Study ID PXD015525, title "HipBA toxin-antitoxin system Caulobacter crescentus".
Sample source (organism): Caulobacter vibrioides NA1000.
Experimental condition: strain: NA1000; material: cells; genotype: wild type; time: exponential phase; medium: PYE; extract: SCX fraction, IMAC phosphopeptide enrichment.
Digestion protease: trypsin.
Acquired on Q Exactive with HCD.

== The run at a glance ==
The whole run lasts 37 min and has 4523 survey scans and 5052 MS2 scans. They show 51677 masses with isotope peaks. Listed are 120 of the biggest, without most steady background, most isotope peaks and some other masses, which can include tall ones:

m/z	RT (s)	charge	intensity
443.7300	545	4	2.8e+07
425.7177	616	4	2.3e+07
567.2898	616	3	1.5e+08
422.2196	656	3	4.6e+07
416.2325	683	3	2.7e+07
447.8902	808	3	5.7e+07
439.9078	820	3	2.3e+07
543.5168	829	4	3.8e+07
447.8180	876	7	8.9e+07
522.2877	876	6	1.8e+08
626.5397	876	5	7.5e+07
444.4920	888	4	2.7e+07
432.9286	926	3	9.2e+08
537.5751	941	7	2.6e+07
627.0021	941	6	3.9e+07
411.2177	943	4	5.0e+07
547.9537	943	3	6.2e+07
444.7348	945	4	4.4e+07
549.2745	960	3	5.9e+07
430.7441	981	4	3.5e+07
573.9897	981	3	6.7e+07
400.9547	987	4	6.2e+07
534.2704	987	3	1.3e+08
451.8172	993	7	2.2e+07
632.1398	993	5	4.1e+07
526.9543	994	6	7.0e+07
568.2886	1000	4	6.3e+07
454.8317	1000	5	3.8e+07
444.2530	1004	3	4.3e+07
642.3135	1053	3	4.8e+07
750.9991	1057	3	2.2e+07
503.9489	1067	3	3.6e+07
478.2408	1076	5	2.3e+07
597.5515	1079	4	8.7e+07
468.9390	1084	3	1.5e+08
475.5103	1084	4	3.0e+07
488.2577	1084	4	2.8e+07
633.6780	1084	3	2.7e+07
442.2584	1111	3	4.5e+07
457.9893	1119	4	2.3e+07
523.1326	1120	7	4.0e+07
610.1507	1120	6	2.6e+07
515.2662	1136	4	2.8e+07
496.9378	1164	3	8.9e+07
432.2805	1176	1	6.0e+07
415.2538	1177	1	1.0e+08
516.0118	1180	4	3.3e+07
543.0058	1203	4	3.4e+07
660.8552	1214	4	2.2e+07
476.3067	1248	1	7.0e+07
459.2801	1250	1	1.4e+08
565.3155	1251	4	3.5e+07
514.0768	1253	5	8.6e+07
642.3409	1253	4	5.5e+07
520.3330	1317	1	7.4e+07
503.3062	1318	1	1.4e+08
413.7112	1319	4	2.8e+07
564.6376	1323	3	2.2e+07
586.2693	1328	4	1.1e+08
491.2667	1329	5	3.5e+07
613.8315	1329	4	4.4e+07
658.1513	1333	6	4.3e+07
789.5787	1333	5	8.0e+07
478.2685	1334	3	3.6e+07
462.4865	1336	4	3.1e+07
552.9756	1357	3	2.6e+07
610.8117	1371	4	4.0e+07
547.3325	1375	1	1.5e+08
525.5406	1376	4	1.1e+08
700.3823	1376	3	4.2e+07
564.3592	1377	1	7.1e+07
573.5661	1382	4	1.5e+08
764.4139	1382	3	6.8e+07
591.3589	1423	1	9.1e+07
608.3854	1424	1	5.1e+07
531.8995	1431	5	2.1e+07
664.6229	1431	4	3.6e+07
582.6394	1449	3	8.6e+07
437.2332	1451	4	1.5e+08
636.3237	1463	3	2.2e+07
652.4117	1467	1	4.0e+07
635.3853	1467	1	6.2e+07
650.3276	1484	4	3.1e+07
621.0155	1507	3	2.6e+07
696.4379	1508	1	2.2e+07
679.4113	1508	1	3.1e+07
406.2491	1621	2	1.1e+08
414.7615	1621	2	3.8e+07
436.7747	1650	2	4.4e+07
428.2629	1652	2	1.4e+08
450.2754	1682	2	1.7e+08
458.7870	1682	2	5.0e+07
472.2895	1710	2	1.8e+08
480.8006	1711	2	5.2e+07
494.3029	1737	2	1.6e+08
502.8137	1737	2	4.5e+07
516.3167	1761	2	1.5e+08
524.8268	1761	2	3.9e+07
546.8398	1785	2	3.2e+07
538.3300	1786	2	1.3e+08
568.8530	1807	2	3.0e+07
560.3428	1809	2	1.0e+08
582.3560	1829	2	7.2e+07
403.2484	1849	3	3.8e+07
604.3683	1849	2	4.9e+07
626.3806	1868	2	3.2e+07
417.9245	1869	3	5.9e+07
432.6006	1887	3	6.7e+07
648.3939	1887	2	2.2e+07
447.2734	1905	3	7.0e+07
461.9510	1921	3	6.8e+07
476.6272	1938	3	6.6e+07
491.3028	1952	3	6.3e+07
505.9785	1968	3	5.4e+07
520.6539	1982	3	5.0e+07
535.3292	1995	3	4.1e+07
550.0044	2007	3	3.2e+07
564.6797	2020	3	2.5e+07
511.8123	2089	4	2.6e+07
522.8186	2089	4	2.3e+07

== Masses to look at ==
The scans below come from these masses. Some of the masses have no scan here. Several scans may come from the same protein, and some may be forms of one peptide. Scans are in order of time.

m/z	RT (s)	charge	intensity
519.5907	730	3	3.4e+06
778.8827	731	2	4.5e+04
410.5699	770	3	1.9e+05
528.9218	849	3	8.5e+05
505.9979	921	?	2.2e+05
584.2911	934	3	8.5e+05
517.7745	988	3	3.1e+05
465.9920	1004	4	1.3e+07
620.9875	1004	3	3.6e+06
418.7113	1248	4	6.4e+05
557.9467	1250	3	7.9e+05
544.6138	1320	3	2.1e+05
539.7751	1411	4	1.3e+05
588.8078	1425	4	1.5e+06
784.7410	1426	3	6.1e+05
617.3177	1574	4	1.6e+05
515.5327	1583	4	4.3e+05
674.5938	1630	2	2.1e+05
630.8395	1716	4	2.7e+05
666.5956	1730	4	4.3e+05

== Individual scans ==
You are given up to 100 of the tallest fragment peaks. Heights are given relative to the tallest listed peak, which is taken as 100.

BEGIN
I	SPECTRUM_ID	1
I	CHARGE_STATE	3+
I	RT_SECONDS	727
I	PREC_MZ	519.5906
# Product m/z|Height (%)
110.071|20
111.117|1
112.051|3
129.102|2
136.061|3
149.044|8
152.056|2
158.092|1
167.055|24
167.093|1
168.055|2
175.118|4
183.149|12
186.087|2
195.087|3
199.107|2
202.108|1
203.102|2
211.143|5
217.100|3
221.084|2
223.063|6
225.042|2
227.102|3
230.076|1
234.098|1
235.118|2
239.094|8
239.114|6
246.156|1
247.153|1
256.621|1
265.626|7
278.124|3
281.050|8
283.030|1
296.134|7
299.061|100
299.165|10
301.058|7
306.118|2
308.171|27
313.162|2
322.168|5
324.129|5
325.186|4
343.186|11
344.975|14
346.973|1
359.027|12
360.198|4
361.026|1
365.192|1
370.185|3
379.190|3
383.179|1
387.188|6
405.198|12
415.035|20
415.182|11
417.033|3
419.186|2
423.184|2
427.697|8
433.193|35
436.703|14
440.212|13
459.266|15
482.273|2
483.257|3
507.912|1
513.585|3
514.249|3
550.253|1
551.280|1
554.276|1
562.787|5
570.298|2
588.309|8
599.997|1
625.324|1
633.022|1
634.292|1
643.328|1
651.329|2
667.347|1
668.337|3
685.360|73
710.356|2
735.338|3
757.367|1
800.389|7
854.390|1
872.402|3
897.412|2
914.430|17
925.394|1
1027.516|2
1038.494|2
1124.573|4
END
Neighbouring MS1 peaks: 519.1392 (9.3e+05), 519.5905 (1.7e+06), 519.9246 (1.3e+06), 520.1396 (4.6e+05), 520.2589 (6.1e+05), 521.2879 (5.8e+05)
Plausible peptides:
1. HTGHPLNDPEVNAR, probability 0.99
Protein: Isoleucine--tRNA ligase (ileS, Q9AAA5)
Annotated peaks: Imm-H at 110.07; y1-NH3 at 158.09; int. GH-CO at 167.09; y1 at 175.12; int. PL-CO at 183.15; int. NA at 186.09; int. GH at 195.09; int. PE-CO at 199.11; int. PL at 211.14; b4²⁺ at 217.10; int. PE at 227.10; int. ND at 230.08; int. HP at 235.12; b2 at 239.11; y2 at 246.16; b5-H2O²⁺ at 256.62; b5²⁺ at 265.63; b3-H2O at 278.12; b3 at 296.13; b6-H2O²⁺ at 313.16; b6²⁺ at 322.17; int. PLN at 325.19; y6²⁺ at 343.19; y3 at 360.20; b7-H2O²⁺ at 370.19; b7²⁺ at 379.19; a4 at 405.20; b4-H2O at 415.18; b8-H2O²⁺ at 427.70; b4 at 433.19; b8²⁺ at 436.70; int. PLND at 440.21; y4 at 459.27; precursor-H2O³⁺ at 513.59; y10-NH3²⁺ at 554.28; y10²⁺ at 562.79; y5-H2O at 570.30; y5 at 588.31; b6-H2O at 625.32; b6 at 643.33; y6-H2O at 667.35; y6-NH3 at 668.34; y6 at 685.36; y13²⁺ at 710.36; b7 at 757.37; y7 at 800.39; b8-H2O at 854.39; b8 at 872.40; y8-NH3 at 897.41; y8 at 914.43; y9 at 1027.52; y10 at 1124.57

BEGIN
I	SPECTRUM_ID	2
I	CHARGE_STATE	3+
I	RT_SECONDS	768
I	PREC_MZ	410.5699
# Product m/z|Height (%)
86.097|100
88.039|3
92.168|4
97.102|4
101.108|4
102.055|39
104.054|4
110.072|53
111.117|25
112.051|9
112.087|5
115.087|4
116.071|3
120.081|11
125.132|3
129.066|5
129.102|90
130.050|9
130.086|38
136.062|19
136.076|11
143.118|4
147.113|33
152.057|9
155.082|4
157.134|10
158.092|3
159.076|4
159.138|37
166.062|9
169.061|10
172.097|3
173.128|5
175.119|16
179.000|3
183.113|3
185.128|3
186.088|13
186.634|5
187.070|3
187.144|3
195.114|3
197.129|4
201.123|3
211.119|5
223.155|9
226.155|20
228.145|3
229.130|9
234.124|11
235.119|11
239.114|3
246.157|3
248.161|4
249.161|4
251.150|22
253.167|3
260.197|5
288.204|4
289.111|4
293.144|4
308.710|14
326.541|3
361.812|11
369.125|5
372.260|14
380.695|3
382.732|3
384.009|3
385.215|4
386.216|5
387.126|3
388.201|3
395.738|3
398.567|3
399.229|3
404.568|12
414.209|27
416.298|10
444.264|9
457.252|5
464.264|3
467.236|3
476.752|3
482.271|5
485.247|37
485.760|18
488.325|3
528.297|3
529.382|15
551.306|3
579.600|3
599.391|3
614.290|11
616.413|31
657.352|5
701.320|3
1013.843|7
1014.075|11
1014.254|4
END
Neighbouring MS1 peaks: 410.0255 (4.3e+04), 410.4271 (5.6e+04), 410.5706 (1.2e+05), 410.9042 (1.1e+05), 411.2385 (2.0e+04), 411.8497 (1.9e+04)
Plausible peptides:
1. ARGEAESIRIK, probability 0.99
Protein: Stomatin/prohibitin-related protein (CCNA_02619, A0A0H3CA87)
Annotated peaks: Imm-L/I at 86.10; Imm-K at 101.11; Imm-E at 102.06; Imm-R-NH3 at 112.09; y1-H2O at 129.10; y1-NH3 at 130.09; y1 at 147.11; b2-NH3 at 211.12; b2 at 228.15; b5-H2O²⁺ at 234.12; y2 at 260.20; y5²⁺ at 308.71; a4 at 386.22; precursor-H2O³⁺ at 404.57; b4 at 414.21; y3 at 416.30; a5 at 457.25; y8-H2O²⁺ at 464.26; b5-H2O at 467.24; b9-H2O²⁺ at 476.75; b5 at 485.25; b9²⁺ at 485.76; y4 at 529.38; y5-NH3 at 599.39; b6 at 614.29; y5 at 616.41; b7 at 701.32

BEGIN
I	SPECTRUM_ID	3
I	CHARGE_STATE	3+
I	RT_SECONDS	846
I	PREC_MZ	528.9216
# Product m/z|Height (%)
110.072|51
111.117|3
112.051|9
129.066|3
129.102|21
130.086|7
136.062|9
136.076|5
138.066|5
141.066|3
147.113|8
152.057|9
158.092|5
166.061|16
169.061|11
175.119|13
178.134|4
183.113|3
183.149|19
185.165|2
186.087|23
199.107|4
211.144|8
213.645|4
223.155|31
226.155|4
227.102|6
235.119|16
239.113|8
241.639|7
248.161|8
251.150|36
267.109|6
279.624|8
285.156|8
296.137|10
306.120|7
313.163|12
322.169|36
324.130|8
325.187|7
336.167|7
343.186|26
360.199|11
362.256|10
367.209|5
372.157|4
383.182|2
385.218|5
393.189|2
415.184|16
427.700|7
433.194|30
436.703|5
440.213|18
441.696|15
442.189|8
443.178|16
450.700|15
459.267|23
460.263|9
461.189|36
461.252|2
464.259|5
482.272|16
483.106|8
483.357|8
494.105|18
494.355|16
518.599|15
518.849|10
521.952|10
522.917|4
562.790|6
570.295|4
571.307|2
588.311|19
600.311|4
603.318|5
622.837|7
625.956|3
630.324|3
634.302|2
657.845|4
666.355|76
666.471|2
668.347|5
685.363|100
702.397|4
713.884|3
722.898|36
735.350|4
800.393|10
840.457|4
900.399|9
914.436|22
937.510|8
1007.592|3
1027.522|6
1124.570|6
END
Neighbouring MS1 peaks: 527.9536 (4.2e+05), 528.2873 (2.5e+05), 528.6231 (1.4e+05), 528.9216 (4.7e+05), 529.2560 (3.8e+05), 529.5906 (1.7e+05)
Compared with scan 1, this peptide measures about 27.99 Da heavier. Recurring here: scan 1's y5, y6, y6²⁺, y7, y8, y9, y10 and y10²⁺. Moved by the same mass, divided by the ion's charge: scan 1's b2 to 267.11, b3 to 324.13, b4 to 461.19, b5²⁺ to 279.62, b6²⁺ to 336.17.
Plausible peptides:
1. (+27.99)-HTGHPLNDPEVNAR, probability 0.85
Protein: Isoleucine--tRNA ligase (ileS, Q9AAA5)
Annotated peaks: Imm-H at 110.07; a1 at 138.07; y1-NH3 at 158.09; b1 at 166.06; y1 at 175.12; int. PL-CO at 183.15; int. NA at 186.09; int. PE-CO at 199.11; int. PL at 211.14; int. PE at 227.10; int. HP at 235.12; a2 at 239.11; b2 at 267.11; b5²⁺ at 279.62; int. VNA at 285.16; a3 at 296.14; b3-H2O at 306.12; b3 at 324.13; int. PLN at 325.19; b6²⁺ at 336.17; y6²⁺ at 343.19; y3 at 360.20; b7²⁺ at 393.19; a4 at 433.19; int. PLND at 440.21; b8-H2O²⁺ at 441.70; b8-NH3²⁺ at 442.19; b4-H2O at 443.18; b8²⁺ at 450.70; y4 at 459.27; b4 at 461.19; precursor-H2O³⁺ at 522.92; y10²⁺ at 562.79; y5-H2O at 570.30; y5 at 588.31; y6 at 685.36; y7 at 800.39; b8 at 900.40; y8 at 914.44; y9 at 1027.52; y10 at 1124.57

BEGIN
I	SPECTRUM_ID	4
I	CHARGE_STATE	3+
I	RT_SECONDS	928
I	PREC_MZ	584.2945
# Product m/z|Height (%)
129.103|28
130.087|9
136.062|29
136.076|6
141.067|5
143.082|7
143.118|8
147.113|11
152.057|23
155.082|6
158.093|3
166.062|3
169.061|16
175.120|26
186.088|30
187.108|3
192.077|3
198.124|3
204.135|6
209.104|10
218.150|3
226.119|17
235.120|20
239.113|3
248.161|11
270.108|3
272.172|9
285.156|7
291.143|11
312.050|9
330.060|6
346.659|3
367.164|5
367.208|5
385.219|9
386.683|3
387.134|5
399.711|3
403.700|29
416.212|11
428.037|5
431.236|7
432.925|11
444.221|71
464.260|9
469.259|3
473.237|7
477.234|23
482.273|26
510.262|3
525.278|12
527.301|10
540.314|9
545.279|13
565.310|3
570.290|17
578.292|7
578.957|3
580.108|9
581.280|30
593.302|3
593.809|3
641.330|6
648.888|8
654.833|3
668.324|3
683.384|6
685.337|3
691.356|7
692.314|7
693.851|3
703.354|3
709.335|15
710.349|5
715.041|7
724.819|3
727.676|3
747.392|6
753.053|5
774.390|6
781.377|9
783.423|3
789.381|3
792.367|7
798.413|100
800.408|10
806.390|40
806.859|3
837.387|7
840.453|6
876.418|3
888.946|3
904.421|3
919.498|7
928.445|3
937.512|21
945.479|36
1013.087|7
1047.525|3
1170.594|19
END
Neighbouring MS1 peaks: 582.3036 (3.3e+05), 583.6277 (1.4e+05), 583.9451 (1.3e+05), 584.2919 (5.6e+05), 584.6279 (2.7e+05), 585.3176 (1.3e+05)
Plausible peptides:
1. RPTATVGDFPQHPGDR, probability 0.99
Protein: Alpha-N-acetylglucosaminidase (CCNA_00574, A0A0H3C518)
Annotated peaks: int. PG at 155.08; y1-NH3 at 158.09; y1 at 175.12; int. PQ-CO at 198.12; int. PQ at 226.12; int. HP at 235.12; int. PGD at 270.11; y5²⁺ at 291.14; y6-NH3²⁺ at 346.66; b8²⁺ at 399.71; y7²⁺ at 403.70; y4 at 444.22; y8²⁺ at 477.23; b5-NH3 at 510.26; precursor-H2O³⁺ at 578.29; y5 at 581.28; b7 at 683.38; y6-NH3 at 692.31; b13-H2O²⁺ at 693.85; y6 at 709.34; y15-NH3²⁺ at 789.38; b8 at 798.41; y7 at 806.39; b9-NH3 at 928.45; b9 at 945.48; b11 at 1170.59

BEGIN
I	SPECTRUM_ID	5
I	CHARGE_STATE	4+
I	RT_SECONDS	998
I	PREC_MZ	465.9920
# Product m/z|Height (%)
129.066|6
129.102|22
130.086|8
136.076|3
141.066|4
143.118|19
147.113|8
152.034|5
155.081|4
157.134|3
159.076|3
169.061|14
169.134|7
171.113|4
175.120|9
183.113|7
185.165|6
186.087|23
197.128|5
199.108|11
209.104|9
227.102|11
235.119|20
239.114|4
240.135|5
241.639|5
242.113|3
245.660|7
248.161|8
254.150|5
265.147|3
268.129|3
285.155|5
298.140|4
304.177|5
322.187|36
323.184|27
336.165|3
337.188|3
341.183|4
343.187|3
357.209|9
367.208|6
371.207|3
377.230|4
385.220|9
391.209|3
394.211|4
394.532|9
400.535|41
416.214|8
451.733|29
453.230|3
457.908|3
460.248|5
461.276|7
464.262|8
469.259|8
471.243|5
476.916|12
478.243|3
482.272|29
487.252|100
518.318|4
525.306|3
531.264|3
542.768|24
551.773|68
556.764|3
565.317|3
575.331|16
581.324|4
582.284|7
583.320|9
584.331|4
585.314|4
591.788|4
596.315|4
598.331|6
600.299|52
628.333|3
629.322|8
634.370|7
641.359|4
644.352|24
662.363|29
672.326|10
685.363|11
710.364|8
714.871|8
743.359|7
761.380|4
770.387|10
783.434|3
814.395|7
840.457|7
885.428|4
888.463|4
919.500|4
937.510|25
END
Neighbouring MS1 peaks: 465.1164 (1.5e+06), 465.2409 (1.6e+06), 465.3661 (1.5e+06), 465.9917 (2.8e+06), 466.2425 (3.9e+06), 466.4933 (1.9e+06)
Plausible peptides:
1. LAHPVGSPEAAADRQWR, probability 0.99
Protein: M28-family zinc peptidase (CCNA_02662, A0A0H3CB63)
Annotated peaks: a2 at 157.13; int. PV-CO at 169.13; y1 at 175.12; int. PV at 197.13; int. PE-CO at 199.11; int. AH at 209.10; int. PE at 227.10; int. HP at 235.12; int. GSP at 242.11; int. PVG at 254.15; int. PEA at 298.14; b3-H2O at 304.18; b3 at 322.19; y4²⁺ at 323.18; int. PVGS at 341.18; y2-H2O at 343.19; b8-H2O²⁺ at 371.21; int. HPVG at 391.21; y10³⁺ at 400.54; y6²⁺ at 416.21; y7²⁺ at 451.73; b10-H2O²⁺ at 471.24; y8-H2O²⁺ at 478.24; y8²⁺ at 487.25; y9-H2O²⁺ at 542.77; y9²⁺ at 551.77; b6 at 575.33; y10-NH3²⁺ at 591.79; y10²⁺ at 600.30; y4-NH3 at 628.33; a7 at 634.37; b7-H2O at 644.35; b7 at 662.36; y12²⁺ at 672.33; y5-NH3 at 743.36; y14-H2O²⁺ at 761.38; y14²⁺ at 770.39; y6-NH3 at 814.40; y7-NH3 at 885.43; b9 at 888.46

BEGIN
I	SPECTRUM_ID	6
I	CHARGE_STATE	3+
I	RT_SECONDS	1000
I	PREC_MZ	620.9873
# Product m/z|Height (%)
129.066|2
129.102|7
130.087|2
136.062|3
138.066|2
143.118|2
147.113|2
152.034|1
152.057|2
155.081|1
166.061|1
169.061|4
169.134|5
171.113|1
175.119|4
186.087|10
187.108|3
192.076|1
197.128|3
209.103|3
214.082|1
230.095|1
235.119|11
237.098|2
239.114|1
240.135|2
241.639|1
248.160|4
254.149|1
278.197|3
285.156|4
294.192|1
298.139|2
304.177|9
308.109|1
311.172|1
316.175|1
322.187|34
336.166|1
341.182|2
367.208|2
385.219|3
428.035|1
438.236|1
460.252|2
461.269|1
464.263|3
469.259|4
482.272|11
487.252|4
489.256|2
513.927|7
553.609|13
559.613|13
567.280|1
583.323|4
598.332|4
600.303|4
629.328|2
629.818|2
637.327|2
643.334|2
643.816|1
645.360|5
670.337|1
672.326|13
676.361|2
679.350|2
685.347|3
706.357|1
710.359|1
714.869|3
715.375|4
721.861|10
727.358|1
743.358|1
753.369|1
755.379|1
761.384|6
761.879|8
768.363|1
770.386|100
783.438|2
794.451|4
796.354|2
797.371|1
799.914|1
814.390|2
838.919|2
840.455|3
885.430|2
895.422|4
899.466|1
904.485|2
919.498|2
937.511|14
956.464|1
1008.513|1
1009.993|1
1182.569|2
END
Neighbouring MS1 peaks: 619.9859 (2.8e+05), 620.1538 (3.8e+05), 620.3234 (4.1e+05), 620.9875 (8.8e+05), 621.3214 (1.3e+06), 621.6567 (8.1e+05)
Same neutral mass as scan 5, in a different charge state and at about the same time. Recurring here: scan 5's b3, y1, y8²⁺, y10²⁺, y12²⁺ and y14²⁺.
Plausible peptides:
1. LAHPVGSPEAAADRQWR, probability 0.99
Protein: M28-family zinc peptidase (CCNA_02662, A0A0H3CB63)
Annotated peaks: int. PV-CO at 169.13; y1 at 175.12; int. PV at 197.13; int. AH at 209.10; int. HP at 235.12; int. PVG at 254.15; a3 at 294.19; int. PEA at 298.14; b3-H2O at 304.18; b3 at 322.19; int. PVGS at 341.18; int. PVGSP at 438.24; y8²⁺ at 487.25; y3 at 489.26; y14³⁺ at 513.93; y15³⁺ at 559.61; int. PVGSPE at 567.28; y10²⁺ at 600.30; y11²⁺ at 643.82; y4 at 645.36; y12²⁺ at 672.33; y13²⁺ at 721.86; y5-NH3 at 743.36; y14-H2O²⁺ at 761.38; y14-NH3²⁺ at 761.88; y14²⁺ at 770.39; y6-NH3 at 814.39; y15²⁺ at 838.92; y7-NH3 at 885.43; y8-NH3 at 956.46; y10-NH3 at 1182.57

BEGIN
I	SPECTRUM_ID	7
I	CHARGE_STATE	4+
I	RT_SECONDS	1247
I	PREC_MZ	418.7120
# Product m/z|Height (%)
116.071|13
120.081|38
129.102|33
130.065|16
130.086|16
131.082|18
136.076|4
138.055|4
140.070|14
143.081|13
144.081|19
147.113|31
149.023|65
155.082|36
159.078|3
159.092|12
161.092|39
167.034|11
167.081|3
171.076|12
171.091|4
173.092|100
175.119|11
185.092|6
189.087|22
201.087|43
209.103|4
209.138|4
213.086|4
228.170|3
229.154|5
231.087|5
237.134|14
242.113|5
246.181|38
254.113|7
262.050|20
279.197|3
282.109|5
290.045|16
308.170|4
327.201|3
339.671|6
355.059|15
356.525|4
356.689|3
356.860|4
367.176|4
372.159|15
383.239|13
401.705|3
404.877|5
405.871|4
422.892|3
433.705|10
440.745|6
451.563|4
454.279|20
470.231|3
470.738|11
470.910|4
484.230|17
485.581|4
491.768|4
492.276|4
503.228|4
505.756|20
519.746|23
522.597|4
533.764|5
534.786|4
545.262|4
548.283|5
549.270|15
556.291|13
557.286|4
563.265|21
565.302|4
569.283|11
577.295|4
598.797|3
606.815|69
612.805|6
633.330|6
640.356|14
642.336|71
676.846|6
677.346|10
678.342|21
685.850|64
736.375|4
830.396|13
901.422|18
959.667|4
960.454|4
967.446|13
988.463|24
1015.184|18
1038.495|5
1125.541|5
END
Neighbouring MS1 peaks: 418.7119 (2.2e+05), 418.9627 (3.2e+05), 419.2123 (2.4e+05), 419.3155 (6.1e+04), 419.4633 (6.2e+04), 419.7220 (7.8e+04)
Plausible peptides:
1. AETSATERWWAHVK, probability 0.99
Protein: M28-family zinc peptidase (CCNA_02662, A0A0H3CB63)
Annotated peaks: y1-H2O at 129.10; y1-NH3 at 130.09; y1 at 147.11; Imm-W at 159.09; a2 at 173.09; b2 at 201.09; y2-H2O at 228.17; y2-NH3 at 229.15; y2 at 246.18; int. AHV at 308.17; y3 at 383.24; y9³⁺ at 404.88; y4 at 454.28; y7²⁺ at 491.77; y8²⁺ at 556.29; y9²⁺ at 606.82; y10-H2O²⁺ at 633.33; y5 at 640.36; y10²⁺ at 642.34; y11-H2O²⁺ at 676.85; y11-H2O²⁺ iso1 at 677.35; y11²⁺ at 685.85; y12²⁺ at 736.38

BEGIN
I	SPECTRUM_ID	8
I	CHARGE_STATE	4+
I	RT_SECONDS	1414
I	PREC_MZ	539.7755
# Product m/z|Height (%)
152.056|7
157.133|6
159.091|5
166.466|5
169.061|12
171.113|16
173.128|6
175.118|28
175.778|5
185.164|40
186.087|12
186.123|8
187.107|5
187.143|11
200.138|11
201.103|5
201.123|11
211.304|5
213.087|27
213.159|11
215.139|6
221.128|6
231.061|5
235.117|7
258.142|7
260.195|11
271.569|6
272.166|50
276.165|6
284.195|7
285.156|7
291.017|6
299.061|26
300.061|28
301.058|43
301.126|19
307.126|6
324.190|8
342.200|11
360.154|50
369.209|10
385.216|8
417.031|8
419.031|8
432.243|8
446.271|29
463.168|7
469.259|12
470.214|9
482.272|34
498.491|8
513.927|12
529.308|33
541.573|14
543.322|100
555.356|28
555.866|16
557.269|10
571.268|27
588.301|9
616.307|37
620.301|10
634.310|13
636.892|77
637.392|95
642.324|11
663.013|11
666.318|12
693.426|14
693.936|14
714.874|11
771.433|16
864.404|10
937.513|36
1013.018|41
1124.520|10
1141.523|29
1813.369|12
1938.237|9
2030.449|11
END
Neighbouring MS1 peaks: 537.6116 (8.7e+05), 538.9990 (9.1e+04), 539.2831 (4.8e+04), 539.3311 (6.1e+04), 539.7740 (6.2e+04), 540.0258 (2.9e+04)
Plausible peptides:
1. YHGPKDDLSQPFDLPTAVR, probability 0.90
Protein: M28-family zinc peptidase (CCNA_02662, A0A0H3CB63)
Annotated peaks: y1 at 175.12; y5²⁺ at 272.17; b2 at 301.13; int. PFD at 360.15; y4 at 446.27; y5 at 543.32; b10²⁺ at 571.27; y7 at 771.43; b10 at 1141.52

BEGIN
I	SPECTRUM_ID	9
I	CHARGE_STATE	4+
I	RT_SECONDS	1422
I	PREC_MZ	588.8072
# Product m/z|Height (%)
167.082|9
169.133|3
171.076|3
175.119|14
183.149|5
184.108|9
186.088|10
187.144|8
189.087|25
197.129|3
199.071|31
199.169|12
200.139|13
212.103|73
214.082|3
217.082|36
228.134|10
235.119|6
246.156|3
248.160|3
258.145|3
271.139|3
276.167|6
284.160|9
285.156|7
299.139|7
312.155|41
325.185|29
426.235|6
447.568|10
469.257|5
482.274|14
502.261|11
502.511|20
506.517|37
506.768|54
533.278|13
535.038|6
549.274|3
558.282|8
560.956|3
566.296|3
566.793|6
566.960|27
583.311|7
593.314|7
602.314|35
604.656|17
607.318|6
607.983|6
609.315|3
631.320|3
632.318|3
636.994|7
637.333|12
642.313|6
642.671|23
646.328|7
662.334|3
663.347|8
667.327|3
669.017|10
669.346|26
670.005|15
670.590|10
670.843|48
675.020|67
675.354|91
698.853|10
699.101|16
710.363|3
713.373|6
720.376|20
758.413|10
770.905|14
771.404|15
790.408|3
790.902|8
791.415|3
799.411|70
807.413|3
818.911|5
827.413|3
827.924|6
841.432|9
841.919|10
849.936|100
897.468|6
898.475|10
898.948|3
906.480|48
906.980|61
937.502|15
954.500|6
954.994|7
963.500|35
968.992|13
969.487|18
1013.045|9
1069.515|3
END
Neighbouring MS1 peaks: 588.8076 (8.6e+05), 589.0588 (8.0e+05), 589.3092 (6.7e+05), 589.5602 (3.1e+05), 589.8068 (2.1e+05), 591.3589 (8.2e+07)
Plausible peptides:
1. DTLPNLTGTVHAW(+31.99)RPQGSLTR, probability 0.85
Protein: NADH dehydrogenase (CCNA_01964, A0A0H3C8M7)
Annotated peaks: y1 at 175.12; int. PN-CO at 184.11; int. QG at 186.09; a2 at 189.09; b2-H2O at 199.07; int. NL-CO at 200.14; int. PN at 212.10; b2 at 217.08; int. NL at 228.13; int. GTV at 258.15; y2 at 276.17; b3-H2O at 312.16; int. LPN at 325.19; int. TLPN at 426.24; y11³⁺ at 447.57; y18⁴⁺ at 506.52; y18⁴⁺ iso1 at 506.77; y14³⁺ at 533.28; y9-NH3²⁺ at 558.28; b11-H2O²⁺ at 566.30; y9²⁺ at 566.79; y15³⁺ at 566.96; y10-H2O²⁺ at 593.31; y10²⁺ at 602.31; y16³⁺ at 604.66; y17³⁺ at 642.67; y11-NH3²⁺ at 662.33; y11²⁺ at 670.84; y18³⁺ at 675.02; y18³⁺ iso1 at 675.35; y12²⁺ at 720.38; y7 at 758.41; y13²⁺ at 770.91; y13²⁺ iso1 at 771.40; y14-H2O²⁺ at 790.41; y14-NH3²⁺ at 790.90; y14²⁺ at 799.41; y15-NH3²⁺ at 841.43; y15²⁺ at 849.94; y16-H2O²⁺ at 897.47; y16²⁺ at 906.48; y16²⁺ iso1 at 906.98; y17-H2O²⁺ at 954.50; y17-NH3²⁺ at 954.99; y17²⁺ at 963.50

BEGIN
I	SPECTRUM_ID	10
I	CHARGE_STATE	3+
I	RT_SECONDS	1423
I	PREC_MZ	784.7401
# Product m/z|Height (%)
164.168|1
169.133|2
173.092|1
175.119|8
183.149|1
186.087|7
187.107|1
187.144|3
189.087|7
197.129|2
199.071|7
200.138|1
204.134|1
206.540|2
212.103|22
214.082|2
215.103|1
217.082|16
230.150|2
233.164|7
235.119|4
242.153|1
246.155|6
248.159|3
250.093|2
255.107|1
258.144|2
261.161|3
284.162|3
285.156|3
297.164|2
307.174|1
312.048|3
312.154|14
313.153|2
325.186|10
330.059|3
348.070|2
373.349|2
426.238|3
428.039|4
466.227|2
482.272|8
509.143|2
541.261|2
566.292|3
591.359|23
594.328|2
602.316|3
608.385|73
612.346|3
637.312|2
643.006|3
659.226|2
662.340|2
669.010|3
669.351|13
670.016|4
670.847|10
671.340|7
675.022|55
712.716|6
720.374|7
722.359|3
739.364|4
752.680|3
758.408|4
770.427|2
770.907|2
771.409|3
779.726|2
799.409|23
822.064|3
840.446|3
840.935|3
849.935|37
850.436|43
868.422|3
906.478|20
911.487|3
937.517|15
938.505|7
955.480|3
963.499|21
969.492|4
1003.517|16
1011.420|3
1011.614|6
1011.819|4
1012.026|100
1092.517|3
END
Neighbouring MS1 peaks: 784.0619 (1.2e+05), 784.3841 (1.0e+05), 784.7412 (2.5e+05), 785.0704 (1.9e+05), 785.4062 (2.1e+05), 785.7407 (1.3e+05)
Same neutral mass as scan 9, at another charge and at about the same time. The peaks in common include that scan's y11²⁺, y12²⁺, y13²⁺, y14²⁺, y15²⁺, y16²⁺, y17²⁺ and y18³⁺.
Plausible peptides:
1. DTLPNLTGTVHAW(+31.99)RPQGSLTR, probability 0.85
Protein: NADH dehydrogenase (CCNA_01964, A0A0H3C8M7)
Annotated peaks: y1 at 175.12; int. QG at 186.09; a2 at 189.09; b2-H2O at 199.07; int. PN at 212.10; b2 at 217.08; int. GTV at 258.14; b3-H2O at 312.15; int. LPN at 325.19; b5 at 541.26; b11-H2O²⁺ at 566.29; y10²⁺ at 602.32; b6-NH3 at 637.31; y11²⁺ at 670.85; y18³⁺ at 675.02; y19³⁺ at 712.72; y12²⁺ at 720.37; y7 at 758.41; y13²⁺ at 770.91; y13²⁺ iso1 at 771.41; y14²⁺ at 799.41; y15-H2O²⁺ at 840.94; y15²⁺ at 849.94; y15²⁺ iso1 at 850.44; y16²⁺ at 906.48; y17²⁺ at 963.50; y18-NH3²⁺ at 1003.52; y18²⁺ at 1012.03

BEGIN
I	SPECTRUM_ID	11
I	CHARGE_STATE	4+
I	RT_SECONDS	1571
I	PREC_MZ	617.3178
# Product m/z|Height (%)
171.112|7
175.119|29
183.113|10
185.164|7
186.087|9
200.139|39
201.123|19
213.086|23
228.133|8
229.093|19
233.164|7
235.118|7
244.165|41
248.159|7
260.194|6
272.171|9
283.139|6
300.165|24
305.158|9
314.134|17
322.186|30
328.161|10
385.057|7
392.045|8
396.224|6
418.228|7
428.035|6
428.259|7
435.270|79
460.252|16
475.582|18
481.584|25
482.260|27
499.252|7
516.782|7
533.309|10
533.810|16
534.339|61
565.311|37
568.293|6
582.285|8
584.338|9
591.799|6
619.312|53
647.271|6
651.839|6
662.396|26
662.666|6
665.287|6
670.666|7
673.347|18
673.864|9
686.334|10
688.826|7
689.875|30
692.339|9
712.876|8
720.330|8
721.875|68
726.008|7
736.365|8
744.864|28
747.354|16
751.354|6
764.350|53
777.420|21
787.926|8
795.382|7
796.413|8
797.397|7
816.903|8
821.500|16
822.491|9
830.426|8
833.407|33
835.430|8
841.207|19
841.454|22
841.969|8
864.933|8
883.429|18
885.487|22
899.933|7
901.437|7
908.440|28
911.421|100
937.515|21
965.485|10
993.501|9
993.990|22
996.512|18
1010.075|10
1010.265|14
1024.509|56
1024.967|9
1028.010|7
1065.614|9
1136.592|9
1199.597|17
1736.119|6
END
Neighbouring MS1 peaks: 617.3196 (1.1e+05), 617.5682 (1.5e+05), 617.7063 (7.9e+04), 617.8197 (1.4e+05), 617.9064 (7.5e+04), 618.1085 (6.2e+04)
Plausible peptides:
1. DYRETVFLPDTPFPM(+15.99)RAGLPK, probability 0.90
Protein: Isoleucine--tRNA ligase (ileS, Q9AAA5)
Annotated peaks: y2 at 244.17; int. PDT at 314.13; y13³⁺ at 481.58; y9²⁺ at 516.78; y10-CH4SO²⁺ at 533.31; y10²⁺ at 565.31; y15³⁺ at 568.29; b5-H2O at 647.27; b5 at 665.29; y12²⁺ at 673.35; y13-CH4SO²⁺ at 689.88; y13-H2O²⁺ at 712.88; y13²⁺ at 721.88; b6 at 764.35; y8-CH4SO at 821.50; a7 at 883.43; y8 at 885.49; b7 at 911.42; a8 at 996.51; b8 at 1024.51; y10-CH4SO at 1065.61

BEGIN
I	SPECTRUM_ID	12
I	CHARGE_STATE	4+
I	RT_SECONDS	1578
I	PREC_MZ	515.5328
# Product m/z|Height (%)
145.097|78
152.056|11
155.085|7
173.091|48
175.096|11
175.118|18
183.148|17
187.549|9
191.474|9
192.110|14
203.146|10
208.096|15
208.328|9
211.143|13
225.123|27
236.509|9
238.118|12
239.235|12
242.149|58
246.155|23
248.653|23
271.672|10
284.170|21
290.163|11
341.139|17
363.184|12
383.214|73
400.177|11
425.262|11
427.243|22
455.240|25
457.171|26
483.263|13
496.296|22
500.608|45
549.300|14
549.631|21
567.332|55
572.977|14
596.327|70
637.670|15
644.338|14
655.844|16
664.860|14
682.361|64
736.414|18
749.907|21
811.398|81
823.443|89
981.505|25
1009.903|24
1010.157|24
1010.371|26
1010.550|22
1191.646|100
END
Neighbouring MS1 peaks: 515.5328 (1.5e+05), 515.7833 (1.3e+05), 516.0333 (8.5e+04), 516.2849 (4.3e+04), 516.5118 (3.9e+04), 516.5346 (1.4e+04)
Plausible peptides:
1. LQTAFGLHPLAVEDALHAR, probability 0.99
Protein: Magnesium and cobalt transport protein CorA (CCNA_03285, A0A0H3CBZ0)
Annotated peaks: int. TA-CO at 145.10; int. TA at 173.09; y1 at 175.12; int. PL-CO at 183.15; y3²⁺ at 192.11; int. PL at 211.14; b2-NH3 at 225.12; b2 at 242.15; y2 at 246.16; y4²⁺ at 248.65; y5²⁺ at 284.17; y3 at 383.21; int. FGLH at 455.24; b9²⁺ at 483.26; y4 at 496.30; y15³⁺ at 549.30; y15³⁺ iso1 at 549.63; y5 at 567.33; y16³⁺ at 572.98; y11²⁺ at 596.33; y12-H2O²⁺ at 655.84; y12²⁺ at 664.86; y6 at 682.36; y14²⁺ at 749.91; y7 at 811.40; y15²⁺ at 823.44; y9 at 981.51; y11 at 1191.65

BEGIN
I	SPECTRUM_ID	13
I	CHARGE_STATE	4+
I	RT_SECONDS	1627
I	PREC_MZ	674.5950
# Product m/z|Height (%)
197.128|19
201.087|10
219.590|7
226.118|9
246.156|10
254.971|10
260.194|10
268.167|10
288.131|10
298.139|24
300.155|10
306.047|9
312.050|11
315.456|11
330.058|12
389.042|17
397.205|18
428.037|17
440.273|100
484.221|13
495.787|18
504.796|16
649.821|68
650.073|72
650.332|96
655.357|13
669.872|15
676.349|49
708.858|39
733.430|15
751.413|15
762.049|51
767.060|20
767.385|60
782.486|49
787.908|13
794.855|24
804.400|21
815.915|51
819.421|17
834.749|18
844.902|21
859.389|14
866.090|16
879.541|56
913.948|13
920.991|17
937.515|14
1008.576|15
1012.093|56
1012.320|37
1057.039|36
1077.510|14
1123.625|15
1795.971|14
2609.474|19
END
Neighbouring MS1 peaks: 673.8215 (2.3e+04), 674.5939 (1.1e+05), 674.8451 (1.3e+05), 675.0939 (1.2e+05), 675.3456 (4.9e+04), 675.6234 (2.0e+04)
Plausible peptides:
1. VPAEWSGW(+31.99)LHYTLDEPPTRAPLK, probability 0.80
Protein: NADH dehydrogenase (CCNA_01964, A0A0H3C8M7), if the peptide is right
Annotated peaks: b2 at 197.13; y2 at 260.19; b3 at 268.17; int. PAE at 298.14; b4 at 397.21; y8²⁺ at 440.27; int. PAEW at 484.22; y9-H2O²⁺ at 495.79; y9²⁺ at 504.80; y22⁴⁺ at 649.82; y22⁴⁺ iso1 at 650.07; y19³⁺ at 767.06; y7 at 782.49; y14²⁺ at 819.42; y22³⁺ at 866.09; y8 at 879.54; y9 at 1008.58; y18²⁺ at 1057.04; y10 at 1123.63

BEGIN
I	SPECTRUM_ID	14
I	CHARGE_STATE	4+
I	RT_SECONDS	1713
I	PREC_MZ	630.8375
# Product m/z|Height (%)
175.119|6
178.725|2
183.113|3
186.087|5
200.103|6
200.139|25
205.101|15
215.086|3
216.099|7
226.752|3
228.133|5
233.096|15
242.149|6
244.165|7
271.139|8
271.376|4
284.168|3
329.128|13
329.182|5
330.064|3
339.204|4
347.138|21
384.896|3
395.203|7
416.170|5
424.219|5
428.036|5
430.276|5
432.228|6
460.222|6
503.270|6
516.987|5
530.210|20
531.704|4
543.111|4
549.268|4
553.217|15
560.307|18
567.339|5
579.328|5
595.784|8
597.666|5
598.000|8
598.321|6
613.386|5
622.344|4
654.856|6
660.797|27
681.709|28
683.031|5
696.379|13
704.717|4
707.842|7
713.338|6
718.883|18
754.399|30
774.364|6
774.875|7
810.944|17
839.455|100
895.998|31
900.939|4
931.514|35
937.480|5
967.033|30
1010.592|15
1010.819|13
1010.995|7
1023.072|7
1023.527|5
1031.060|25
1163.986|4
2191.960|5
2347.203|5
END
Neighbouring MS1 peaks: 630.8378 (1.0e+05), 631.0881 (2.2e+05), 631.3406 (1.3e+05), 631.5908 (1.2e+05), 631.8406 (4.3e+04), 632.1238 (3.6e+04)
Plausible peptides:
1. MTNIQAAIGLAQLERVDEHLAAR, probability 0.99
Protein: GDP-perosamine synthase (per, Q9A9H3)
Annotated peaks: y1 at 175.12; int. QA at 200.10; int. NI-CO at 200.14; a2 at 205.10; b2-H2O at 215.09; int. TN at 216.10; int. NI at 228.13; b2 at 233.10; int. IQ at 242.15; y7³⁺ at 271.14; y5²⁺ at 284.17; b3-H2O at 329.13; int. TNI at 329.18; b3 at 347.14; y4 at 430.28; a4 at 432.23; b4 at 460.22; y13³⁺ at 503.27; y5 at 567.34; y16³⁺ at 597.67; y16³⁺ iso1 at 598.00; y11²⁺ at 654.86; y6 at 696.38; y12²⁺ at 718.88; y13²⁺ at 754.40; y14²⁺ at 810.94; y15²⁺ at 839.46; y16²⁺ at 896.00; y17²⁺ at 931.51; y18²⁺ at 967.03; y19²⁺ at 1031.06

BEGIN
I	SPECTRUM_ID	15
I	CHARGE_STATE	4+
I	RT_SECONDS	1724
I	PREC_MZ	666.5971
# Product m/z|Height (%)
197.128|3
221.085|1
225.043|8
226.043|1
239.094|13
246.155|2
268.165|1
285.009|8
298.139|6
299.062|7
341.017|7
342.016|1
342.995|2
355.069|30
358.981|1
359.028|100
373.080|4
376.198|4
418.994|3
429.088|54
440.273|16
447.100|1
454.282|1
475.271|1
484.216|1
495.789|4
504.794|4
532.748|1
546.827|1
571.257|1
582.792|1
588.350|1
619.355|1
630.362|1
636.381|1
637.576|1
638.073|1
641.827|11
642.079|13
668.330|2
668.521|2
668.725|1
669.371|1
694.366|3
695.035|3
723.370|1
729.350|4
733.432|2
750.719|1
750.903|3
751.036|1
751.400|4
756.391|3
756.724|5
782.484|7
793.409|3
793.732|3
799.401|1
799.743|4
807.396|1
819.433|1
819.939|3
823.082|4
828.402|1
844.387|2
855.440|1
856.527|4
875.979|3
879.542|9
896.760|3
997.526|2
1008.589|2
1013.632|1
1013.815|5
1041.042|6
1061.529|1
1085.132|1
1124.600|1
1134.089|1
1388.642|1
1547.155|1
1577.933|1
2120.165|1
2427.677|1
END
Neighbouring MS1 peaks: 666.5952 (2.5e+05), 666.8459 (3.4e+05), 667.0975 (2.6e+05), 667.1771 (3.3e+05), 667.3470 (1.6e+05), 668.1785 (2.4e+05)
Plausible peptides:
1. VPAEWSGWLHYTLDEPPTRAPLK, probability 0.99
Protein: NADH dehydrogenase (CCNA_01964, A0A0H3C8M7)
Annotated peaks: b2 at 197.13; b3 at 268.17; y8²⁺ at 440.27; y9-H2O²⁺ at 495.79; y9²⁺ at 504.79; y22⁴⁺ at 641.83; y22⁴⁺ iso1 at 642.08; y12²⁺ at 669.37; y18³⁺ at 694.37; y13²⁺ at 750.90; y13²⁺ iso1 at 751.40; y19³⁺ at 756.39; y19³⁺ iso1 at 756.72; y7 at 782.48; y20³⁺ at 799.40; y14²⁺ at 819.43; y21³⁺ at 823.08; b14²⁺ at 828.40; y22³⁺ at 855.44; y15²⁺ at 875.98; y8 at 879.54; y17²⁺ at 997.53; y9 at 1008.59; y18²⁺ at 1041.04; y19²⁺ at 1134.09

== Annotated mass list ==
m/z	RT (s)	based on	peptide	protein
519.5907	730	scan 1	HTGHPLNDPEVNAR	ileS
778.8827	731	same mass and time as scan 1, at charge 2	HTGHPLNDPEVNAR	ileS
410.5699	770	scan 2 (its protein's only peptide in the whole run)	ARGEAESIRIK	Stomatin/prohibitin-related protein (A0A0H3CA87) (rests on one peptide)
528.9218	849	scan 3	(+27.99)-HTGHPLNDPEVNAR	ileS
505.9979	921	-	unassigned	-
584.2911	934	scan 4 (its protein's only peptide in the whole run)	RPTATVGDFPQHPGDR	Alpha-N-acetylglucosaminidase (A0A0H3C518) (rests on one peptide)
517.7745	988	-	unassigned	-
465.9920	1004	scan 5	LAHPVGSPEAAADRQWR	M28-family zinc peptidase (A0A0H3CB63)
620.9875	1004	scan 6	LAHPVGSPEAAADRQWR	M28-family zinc peptidase (A0A0H3CB63)
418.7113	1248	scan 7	AETSATERWWAHVK	M28-family zinc peptidase (A0A0H3CB63)
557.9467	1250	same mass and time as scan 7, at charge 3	AETSATERWWAHVK	M28-family zinc peptidase (A0A0H3CB63)
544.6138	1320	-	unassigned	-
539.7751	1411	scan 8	YHGPKDDLSQPFDLPTAVR	M28-family zinc peptidase (A0A0H3CB63)
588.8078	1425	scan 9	DTLPNLTGTVHAW(+31.99)RPQGSLTR	NADH dehydrogenase (A0A0H3C8M7)
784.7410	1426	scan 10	DTLPNLTGTVHAW(+31.99)RPQGSLTR	NADH dehydrogenase (A0A0H3C8M7)
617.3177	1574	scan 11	DYRETVFLPDTPFPM(+15.99)RAGLPK	ileS
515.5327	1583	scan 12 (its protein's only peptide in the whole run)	LQTAFGLHPLAVEDALHAR	Magnesium and cobalt transport protein CorA (A0A0H3CBZ0) (rests on one peptide)
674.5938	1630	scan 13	VPAEWSGW(+31.99)LHYTLDEPPTRAPLK (uncertain)	NADH dehydrogenase (A0A0H3C8M7), if the peptide is right
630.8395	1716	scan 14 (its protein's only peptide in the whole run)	MTNIQAAIGLAQLERVDEHLAAR	per (rests on one peptide)
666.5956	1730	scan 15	VPAEWSGWLHYTLDEPPTRAPLK	NADH dehydrogenase (A0A0H3C8M7)

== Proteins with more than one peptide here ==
- Scans 1, 3 and 11: 2 peptides of Isoleucine--tRNA ligase (ileS, Q9AAA5). These scans cover residues 10-30 and 522-535 of its 969 residues.
- Scans 5, 6, 7 and 8: 3 peptides of M28-family zinc peptidase (CCNA_02662, A0A0H3CB63). These scans cover residues 27-40, 462-478 and 482-500 of its 534 residues.
- Scans 9, 10 and 15: 2 peptides of NADH dehydrogenase (CCNA_01964, A0A0H3C8M7). These scans cover residues 65-87 and 94-114 of its 131 residues. Scan 13 may belong here too.